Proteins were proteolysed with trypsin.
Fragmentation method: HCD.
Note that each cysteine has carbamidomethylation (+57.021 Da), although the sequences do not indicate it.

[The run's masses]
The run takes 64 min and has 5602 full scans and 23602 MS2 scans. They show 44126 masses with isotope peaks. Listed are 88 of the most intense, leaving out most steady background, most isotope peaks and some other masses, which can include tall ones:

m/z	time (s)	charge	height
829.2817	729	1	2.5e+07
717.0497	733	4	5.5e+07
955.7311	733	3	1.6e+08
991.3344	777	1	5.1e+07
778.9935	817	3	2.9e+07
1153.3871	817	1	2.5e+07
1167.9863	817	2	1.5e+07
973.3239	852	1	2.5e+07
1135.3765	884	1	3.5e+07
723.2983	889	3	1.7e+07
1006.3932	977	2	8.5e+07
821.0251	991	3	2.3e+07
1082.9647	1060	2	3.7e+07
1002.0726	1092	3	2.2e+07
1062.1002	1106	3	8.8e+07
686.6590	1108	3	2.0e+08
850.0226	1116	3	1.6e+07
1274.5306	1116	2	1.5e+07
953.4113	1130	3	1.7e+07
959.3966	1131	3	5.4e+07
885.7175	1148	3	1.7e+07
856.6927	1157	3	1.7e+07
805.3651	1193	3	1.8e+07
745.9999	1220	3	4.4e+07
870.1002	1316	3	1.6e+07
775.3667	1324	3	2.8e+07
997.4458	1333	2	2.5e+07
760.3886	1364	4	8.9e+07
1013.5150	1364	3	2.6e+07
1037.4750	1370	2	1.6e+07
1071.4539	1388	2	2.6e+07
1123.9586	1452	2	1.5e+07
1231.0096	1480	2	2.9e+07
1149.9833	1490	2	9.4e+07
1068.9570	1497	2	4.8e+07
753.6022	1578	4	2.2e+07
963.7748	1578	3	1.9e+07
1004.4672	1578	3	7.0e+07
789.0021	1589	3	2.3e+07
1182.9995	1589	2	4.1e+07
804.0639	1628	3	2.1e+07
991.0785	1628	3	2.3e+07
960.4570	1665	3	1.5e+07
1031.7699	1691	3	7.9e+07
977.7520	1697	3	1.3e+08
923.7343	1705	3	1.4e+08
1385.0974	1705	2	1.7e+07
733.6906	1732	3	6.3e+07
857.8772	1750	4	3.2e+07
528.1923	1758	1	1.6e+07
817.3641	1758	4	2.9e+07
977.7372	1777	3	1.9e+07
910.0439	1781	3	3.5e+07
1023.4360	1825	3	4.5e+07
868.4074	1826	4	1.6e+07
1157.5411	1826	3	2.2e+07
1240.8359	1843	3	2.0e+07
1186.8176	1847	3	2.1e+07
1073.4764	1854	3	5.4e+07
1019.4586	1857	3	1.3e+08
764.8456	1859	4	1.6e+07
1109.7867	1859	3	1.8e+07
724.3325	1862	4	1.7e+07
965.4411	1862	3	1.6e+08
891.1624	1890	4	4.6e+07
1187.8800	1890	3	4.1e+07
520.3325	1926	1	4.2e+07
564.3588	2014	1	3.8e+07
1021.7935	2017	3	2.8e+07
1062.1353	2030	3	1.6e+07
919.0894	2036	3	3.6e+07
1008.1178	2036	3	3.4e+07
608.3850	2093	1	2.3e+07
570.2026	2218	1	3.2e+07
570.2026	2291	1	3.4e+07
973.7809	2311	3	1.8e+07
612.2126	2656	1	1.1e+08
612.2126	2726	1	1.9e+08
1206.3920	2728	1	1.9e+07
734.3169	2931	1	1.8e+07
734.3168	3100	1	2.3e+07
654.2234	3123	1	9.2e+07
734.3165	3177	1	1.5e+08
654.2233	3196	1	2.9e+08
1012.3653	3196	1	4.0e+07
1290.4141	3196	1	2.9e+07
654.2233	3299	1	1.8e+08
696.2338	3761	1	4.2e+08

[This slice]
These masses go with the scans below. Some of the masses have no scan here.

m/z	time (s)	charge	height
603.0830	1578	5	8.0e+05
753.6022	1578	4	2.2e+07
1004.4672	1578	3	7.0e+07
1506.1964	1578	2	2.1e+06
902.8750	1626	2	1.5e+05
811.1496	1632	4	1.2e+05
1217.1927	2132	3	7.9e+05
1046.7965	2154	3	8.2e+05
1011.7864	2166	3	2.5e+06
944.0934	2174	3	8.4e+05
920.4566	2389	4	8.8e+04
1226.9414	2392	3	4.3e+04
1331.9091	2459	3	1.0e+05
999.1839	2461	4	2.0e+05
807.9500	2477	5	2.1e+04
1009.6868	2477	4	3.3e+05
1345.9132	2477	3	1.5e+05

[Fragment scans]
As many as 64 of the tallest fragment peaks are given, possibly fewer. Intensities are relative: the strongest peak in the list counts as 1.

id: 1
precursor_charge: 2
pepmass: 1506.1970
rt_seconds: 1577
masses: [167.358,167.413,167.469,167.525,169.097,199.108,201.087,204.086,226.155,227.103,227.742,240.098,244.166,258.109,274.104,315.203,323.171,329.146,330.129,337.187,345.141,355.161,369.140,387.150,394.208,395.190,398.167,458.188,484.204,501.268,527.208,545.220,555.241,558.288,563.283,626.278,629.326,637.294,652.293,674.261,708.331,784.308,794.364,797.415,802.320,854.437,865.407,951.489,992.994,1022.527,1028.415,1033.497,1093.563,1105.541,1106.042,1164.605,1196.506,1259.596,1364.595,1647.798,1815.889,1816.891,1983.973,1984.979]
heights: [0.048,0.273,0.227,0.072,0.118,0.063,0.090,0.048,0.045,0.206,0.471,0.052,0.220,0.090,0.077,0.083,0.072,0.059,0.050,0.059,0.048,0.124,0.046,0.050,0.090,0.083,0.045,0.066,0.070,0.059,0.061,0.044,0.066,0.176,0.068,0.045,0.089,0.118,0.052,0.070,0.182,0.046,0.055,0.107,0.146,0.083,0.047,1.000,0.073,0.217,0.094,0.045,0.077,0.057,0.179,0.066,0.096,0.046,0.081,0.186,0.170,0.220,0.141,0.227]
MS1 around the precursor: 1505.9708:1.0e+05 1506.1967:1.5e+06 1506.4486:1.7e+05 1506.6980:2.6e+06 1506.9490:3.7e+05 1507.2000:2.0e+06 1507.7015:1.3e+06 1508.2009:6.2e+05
Best candidate: SEGAAEEQPEPAPAPEQEAAAPGPAAGGEAPK, near certain, 99%
Identified fragments: 244.166: y2, 315.203: y3, 501.268: y5, 558.288: y6, 629.326: y7, 797.415: y9, 854.437: y10, 951.489: y11, 1022.527: y12, 1093.563: y13, 1164.605: y14, 1647.798: y18, 1815.889: y20, 1983.973: y22, 1105.541: y24++, 274.104: b3, 345.141: b4, 545.220: b6, 674.261: b7, 802.320: b8, 1028.415: b10, 1196.506: b12, 1364.595: b14, 226.155: y2-H2O, 398.167: b5-H2O, 527.208: b6-H2O, 784.308: b8-H2O, 169.097: PA internal, 199.108: PE-CO internal, 201.087: AE internal, 227.103: PE internal, 240.098: EQ-H2O internal, 258.109: EQ internal, 323.171: APGP internal, 329.146: QEA internal, 330.129: AEE internal, 337.187: PAPA internal, 355.161: EQP internal, 369.140: EEQ-H2O internal, 387.150: EEQ internal, 394.208: PGPAA internal, 395.190: PEPA internal, 458.188: AEEQ internal, 484.204: EEQP internal, 555.241: PEQEA internal, 563.283: PEPAPA internal, 626.278: PEQEAA internal, 652.293: PAPEQE internal, 1816.891: y20 13C, 1984.979: y22 13C

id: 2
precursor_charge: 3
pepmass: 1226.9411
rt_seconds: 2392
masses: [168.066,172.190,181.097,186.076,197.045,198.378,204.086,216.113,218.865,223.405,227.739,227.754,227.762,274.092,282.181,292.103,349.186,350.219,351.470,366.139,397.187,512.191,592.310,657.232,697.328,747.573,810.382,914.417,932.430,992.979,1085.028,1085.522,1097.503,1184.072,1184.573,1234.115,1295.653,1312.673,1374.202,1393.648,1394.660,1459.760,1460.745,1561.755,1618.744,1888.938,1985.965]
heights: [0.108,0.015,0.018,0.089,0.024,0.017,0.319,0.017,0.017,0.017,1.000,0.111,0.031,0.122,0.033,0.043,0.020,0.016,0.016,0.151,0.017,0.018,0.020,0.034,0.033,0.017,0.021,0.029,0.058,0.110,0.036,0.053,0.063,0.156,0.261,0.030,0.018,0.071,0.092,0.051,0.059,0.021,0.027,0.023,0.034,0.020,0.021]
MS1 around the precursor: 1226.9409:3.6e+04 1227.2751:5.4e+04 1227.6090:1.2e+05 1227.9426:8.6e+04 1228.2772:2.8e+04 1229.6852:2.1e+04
Best candidate: ENSGSSSIGIPIAVPTPSPPTAGPAPGAAPGSQYGTMTR, toss-up, 60%
Identified fragments: 1097.503: y10, 1393.648: y14, 697.328: y14++, 992.979: y21++, 1085.028: y23++, 1184.072: y25++, 1374.202: y29++, 932.430: b10, 1312.673: b14, 914.417: b10-H2O, 1295.653: b14-NH3, 282.181: PIA internal, 1085.522: y23++ 13C, 1184.573: y25++ 13C, 1394.660: y14 13C

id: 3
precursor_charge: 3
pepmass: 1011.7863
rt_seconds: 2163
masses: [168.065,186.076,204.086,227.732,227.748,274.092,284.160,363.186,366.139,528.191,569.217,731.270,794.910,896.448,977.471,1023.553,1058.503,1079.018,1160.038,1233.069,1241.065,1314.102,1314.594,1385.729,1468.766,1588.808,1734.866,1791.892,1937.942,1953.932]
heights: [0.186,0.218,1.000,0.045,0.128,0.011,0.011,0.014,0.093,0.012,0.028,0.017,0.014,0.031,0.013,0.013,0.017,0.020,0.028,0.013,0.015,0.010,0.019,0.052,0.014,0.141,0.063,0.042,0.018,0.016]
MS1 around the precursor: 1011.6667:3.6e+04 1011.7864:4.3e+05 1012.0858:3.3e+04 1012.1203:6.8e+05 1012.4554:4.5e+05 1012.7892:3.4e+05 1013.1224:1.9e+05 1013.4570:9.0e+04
Best candidate: no confident match

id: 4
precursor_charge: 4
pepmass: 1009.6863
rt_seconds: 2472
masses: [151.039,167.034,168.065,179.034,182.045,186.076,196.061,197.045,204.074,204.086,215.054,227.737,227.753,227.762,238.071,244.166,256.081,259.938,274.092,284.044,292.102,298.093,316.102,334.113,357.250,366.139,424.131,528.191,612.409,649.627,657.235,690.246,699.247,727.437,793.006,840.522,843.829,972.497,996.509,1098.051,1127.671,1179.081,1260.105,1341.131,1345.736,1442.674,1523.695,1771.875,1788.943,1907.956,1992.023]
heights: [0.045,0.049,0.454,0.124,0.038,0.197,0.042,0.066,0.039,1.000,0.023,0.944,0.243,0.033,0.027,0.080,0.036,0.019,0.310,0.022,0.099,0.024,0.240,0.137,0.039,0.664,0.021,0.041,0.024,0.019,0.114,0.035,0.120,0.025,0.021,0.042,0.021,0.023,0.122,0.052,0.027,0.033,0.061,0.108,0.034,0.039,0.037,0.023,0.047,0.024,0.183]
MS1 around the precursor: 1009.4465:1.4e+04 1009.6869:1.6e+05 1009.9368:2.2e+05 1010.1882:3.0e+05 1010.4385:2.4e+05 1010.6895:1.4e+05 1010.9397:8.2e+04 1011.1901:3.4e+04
Best candidate: LDN[Glycan:HexNAc5Hex4NeuAc2]TSMSTVIDGVVLPK via the M+1 peak, very likely, 90%
Identified fragments: 244.166: y2, 357.250: y3, 612.409: y6, 727.437: y7, 840.522: y8, 1127.671: y11, 1345.736: y13, 168.065: HexNAc-2H2O oxonium, 186.076: HexNAc-H2O oxonium, 204.086: HexNAc oxonium, 274.092: NeuAc-H2O oxonium, 292.102: NeuAc oxonium, 366.139: HexHexNAc oxonium, 528.191: Hex2HexNAc oxonium, 657.235: HexHexNAcNeuAc oxonium, 996.509: Y1++, 1098.051: Y2++, 1179.081: Y3++, 1260.105: Y4++, 1341.131: Y5++, 1788.943: Y0, 1992.023: Y1

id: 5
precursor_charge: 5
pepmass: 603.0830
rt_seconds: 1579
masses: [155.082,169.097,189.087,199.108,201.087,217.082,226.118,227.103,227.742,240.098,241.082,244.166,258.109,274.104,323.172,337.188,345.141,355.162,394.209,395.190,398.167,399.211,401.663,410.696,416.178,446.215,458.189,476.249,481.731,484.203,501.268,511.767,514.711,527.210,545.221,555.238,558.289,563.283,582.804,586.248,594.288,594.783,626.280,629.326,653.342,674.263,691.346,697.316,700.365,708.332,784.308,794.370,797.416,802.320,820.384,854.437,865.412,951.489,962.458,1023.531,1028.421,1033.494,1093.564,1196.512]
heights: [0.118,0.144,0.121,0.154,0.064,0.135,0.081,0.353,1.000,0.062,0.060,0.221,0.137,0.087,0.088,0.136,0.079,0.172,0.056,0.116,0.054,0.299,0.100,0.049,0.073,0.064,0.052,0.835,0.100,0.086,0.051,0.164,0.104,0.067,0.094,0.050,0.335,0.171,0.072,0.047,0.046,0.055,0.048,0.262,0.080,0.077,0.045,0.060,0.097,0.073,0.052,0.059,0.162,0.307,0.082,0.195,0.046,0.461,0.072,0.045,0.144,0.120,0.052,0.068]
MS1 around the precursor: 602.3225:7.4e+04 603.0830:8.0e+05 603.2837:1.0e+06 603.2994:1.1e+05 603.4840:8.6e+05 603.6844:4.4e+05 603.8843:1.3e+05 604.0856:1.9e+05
The same neutral mass as scan 1, in a different charge state and at about the same time. The peaks in common include that scan's y2, y5, y6, y7, y9, y10, y11 and y13.
Best candidate: SEGAAEEQPEPAPAPEQEAAAPGPAAGGEAPK, near certain, 99%
Identified fragments: 244.166: y2, 501.268: y5, 558.289: y6, 629.326: y7, 700.365: y8, 797.416: y9, 399.211: y9++, 854.437: y10, 951.489: y11, 476.249: y11++, 511.767: y12++, 1093.564: y13, 582.804: y14++, 217.082: b2, 274.104: b3, 345.141: b4, 416.178: b5, 545.221: b6, 674.263: b7, 802.320: b8, 1028.421: b10, 1196.512: b12, 398.167: b5-H2O, 527.210: b6-H2O, 784.308: b8-H2O, 189.087: a2, 155.082: PG internal, 169.097: PA internal, 199.108: PE-CO internal, 201.087: AE internal, 226.118: QP internal, 227.103: PE internal, 240.098: EQ-H2O internal, 258.109: EQ internal, 323.172: APGP internal, 337.188: PAPA internal, 355.162: EQP internal, 394.209: PGPAA internal, 395.190: PEPA internal, 458.189: AEEQ internal, 484.203: EEQP internal, 555.238: PEQEA internal, 563.283: PEPAPA internal, 626.280: PEQEAA internal

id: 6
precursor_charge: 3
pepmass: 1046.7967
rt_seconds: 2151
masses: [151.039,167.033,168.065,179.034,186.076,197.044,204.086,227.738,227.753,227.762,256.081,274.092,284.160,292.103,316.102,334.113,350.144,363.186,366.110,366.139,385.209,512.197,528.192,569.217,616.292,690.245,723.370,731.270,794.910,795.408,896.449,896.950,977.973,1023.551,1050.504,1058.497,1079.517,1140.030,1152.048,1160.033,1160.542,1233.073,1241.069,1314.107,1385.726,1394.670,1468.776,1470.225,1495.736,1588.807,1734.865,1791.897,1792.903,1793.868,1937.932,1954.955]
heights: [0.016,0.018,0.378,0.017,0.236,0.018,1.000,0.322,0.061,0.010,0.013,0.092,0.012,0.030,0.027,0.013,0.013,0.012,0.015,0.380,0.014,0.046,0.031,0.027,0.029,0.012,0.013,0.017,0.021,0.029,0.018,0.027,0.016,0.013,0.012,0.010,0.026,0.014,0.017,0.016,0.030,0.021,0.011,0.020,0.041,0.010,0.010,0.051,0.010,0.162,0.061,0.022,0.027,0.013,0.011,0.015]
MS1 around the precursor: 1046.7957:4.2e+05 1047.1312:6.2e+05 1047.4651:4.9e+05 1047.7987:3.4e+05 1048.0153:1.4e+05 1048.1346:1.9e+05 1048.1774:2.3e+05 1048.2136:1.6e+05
Best candidate: unidentified

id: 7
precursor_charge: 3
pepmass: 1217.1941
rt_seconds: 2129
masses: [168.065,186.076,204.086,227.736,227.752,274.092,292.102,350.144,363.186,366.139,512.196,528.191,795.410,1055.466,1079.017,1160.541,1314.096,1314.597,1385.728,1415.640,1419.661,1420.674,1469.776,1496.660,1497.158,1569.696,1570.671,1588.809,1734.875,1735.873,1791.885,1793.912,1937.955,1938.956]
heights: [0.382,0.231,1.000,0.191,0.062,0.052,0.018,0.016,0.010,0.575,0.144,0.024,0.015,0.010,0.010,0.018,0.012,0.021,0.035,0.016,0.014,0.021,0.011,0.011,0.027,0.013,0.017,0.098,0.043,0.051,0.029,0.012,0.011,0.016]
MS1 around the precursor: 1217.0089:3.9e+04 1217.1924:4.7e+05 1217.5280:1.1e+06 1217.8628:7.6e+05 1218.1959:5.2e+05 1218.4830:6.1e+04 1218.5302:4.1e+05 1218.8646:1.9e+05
Best candidate: no confident match

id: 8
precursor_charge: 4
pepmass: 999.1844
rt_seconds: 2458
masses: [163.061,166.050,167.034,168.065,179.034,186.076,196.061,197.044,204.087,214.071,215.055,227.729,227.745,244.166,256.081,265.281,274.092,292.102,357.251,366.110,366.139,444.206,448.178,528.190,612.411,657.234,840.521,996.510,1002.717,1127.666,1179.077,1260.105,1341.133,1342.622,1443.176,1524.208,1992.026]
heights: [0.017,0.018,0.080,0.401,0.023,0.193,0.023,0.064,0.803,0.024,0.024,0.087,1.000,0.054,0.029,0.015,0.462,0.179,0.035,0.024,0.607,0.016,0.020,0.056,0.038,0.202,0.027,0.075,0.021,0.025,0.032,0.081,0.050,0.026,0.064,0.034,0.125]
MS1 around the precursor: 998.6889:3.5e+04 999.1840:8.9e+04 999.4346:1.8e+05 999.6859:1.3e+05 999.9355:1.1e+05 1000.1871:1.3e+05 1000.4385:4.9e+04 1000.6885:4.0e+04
Best candidate: LDN[Glycan:HexNAc4Hex5NeuAc2]TSMSTVIDGVVLPK, very likely, 90%
Identified fragments: 244.166: y2, 357.251: y3, 612.411: y6, 840.521: y8, 1127.666: y11, 444.206: b4, 168.065: HexNAc-2H2O oxonium, 186.076: HexNAc-H2O oxonium, 204.087: HexNAc oxonium, 274.092: NeuAc-H2O oxonium, 292.102: NeuAc oxonium, 366.139: HexHexNAc oxonium, 528.190: Hex2HexNAc oxonium, 657.234: HexHexNAcNeuAc oxonium, 996.510: Y1++, 1179.077: Y3++, 1260.105: Y4++, 1341.133: Y5++, 1992.026: Y1

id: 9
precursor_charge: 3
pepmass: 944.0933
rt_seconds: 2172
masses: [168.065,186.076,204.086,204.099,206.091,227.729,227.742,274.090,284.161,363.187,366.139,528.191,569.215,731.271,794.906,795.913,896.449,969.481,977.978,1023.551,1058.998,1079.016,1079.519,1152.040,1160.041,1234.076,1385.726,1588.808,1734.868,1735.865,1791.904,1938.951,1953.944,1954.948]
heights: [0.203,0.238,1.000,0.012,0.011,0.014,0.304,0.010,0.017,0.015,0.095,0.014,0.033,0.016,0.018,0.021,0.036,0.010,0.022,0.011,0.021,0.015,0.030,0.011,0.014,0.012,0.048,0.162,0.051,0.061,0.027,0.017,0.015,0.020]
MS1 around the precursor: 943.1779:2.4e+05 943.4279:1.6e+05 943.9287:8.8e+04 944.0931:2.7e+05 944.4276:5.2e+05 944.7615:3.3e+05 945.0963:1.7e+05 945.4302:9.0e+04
Best candidate: no confident match

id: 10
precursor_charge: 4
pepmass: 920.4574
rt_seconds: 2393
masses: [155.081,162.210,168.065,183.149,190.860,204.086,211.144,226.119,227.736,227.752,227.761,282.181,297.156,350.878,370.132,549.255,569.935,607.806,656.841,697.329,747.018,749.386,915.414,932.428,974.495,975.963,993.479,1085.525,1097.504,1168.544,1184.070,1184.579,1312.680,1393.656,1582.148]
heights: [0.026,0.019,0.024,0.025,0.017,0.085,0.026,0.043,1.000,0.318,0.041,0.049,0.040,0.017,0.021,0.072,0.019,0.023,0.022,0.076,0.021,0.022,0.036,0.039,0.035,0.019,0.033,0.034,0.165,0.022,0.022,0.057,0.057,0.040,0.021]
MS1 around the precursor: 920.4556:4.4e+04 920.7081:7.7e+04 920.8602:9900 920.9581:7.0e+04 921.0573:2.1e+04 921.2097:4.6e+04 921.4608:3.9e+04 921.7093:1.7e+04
Best candidate: ENSGSSSIGIPIAVPTPSPPTAGPAPGAAPGSQYGTMTR, toss-up, 60%
Identified fragments: 1097.504: y10, 549.255: y10++, 1168.544: y11, 1393.656: y14, 697.329: y14++, 1184.070: y25++, 932.428: b10, 1312.680: b14, 370.132: b4-H2O, 915.414: b10-NH3, 226.119: AGP internal, 282.181: PIA internal, 297.156: AGPA internal, 1184.579: y25++ 13C

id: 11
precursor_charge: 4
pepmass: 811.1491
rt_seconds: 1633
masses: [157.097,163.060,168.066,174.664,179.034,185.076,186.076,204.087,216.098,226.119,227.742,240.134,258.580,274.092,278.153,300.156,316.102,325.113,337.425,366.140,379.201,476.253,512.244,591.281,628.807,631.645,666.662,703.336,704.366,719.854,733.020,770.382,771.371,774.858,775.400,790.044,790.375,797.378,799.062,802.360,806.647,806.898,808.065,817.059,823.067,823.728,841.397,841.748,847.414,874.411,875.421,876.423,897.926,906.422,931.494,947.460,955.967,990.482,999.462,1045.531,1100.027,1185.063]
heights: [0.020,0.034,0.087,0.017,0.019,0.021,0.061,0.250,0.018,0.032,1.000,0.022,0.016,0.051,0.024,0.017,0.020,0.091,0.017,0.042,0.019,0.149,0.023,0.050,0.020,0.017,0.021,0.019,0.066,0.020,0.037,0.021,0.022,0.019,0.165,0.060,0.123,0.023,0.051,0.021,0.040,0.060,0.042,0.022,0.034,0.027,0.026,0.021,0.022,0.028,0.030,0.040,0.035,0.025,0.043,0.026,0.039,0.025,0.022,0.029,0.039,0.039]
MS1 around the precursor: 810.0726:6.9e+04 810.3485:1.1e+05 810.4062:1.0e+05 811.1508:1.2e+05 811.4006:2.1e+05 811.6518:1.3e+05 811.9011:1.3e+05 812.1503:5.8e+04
Best candidate: VTGLGNGPQHAQGHGQGAGSVSQANGVAIDPTMK, very likely, 90%
Identified fragments: 278.153: y2, 379.201: y3, 476.253: y4, 591.281: y5, 704.366: y6, 775.400: y7, 931.494: y9, 1045.531: y10, 770.382: b16++, 906.422: b20++, 955.967: b21++, 666.662: b22+++, 733.020: b24+++, 790.044: b26+++, 823.067: b27+++, 240.134: b3-H2O, 790.375: b17-NH3++, 897.926: b20-NH3++, 947.460: b21-NH3++, 990.482: b22-H2O++, 806.647: p-H2O++++, 806.898: p-NH3++++, 216.098: AGS internal, 300.156: AID internal

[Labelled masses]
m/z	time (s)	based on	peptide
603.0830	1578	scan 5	SEGAAEEQPEPAPAPEQEAAAPGPAAGGEAPK
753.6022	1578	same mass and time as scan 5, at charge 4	SEGAAEEQPEPAPAPEQEAAAPGPAAGGEAPK
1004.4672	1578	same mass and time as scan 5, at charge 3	SEGAAEEQPEPAPAPEQEAAAPGPAAGGEAPK
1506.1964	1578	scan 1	SEGAAEEQPEPAPAPEQEAAAPGPAAGGEAPK
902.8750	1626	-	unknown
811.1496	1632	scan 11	VTGLGNGPQHAQGHGQGAGSVSQANGVAIDPTMK
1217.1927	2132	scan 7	unknown
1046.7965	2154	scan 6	unknown
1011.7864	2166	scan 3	unknown
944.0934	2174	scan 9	unknown
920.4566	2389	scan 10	ENSGSSSIGIPIAVPTPSPPTAGPAPGAAPGSQYGTMTR (uncertain)
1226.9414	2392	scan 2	ENSGSSSIGIPIAVPTPSPPTAGPAPGAAPGSQYGTMTR (uncertain)
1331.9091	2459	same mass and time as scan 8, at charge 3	LDN[Glycan:HexNAc4Hex5NeuAc2]TSMSTVIDGVVLPK
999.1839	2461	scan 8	LDN[Glycan:HexNAc4Hex5NeuAc2]TSMSTVIDGVVLPK
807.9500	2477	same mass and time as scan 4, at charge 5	LDN[Glycan:HexNAc5Hex4NeuAc2]TSMSTVIDGVVLPK via the M+1 peak
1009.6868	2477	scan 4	LDN[Glycan:HexNAc5Hex4NeuAc2]TSMSTVIDGVVLPK via the M+1 peak
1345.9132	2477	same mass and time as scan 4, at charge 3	LDN[Glycan:HexNAc5Hex4NeuAc2]TSMSTVIDGVVLPK via the M+1 peak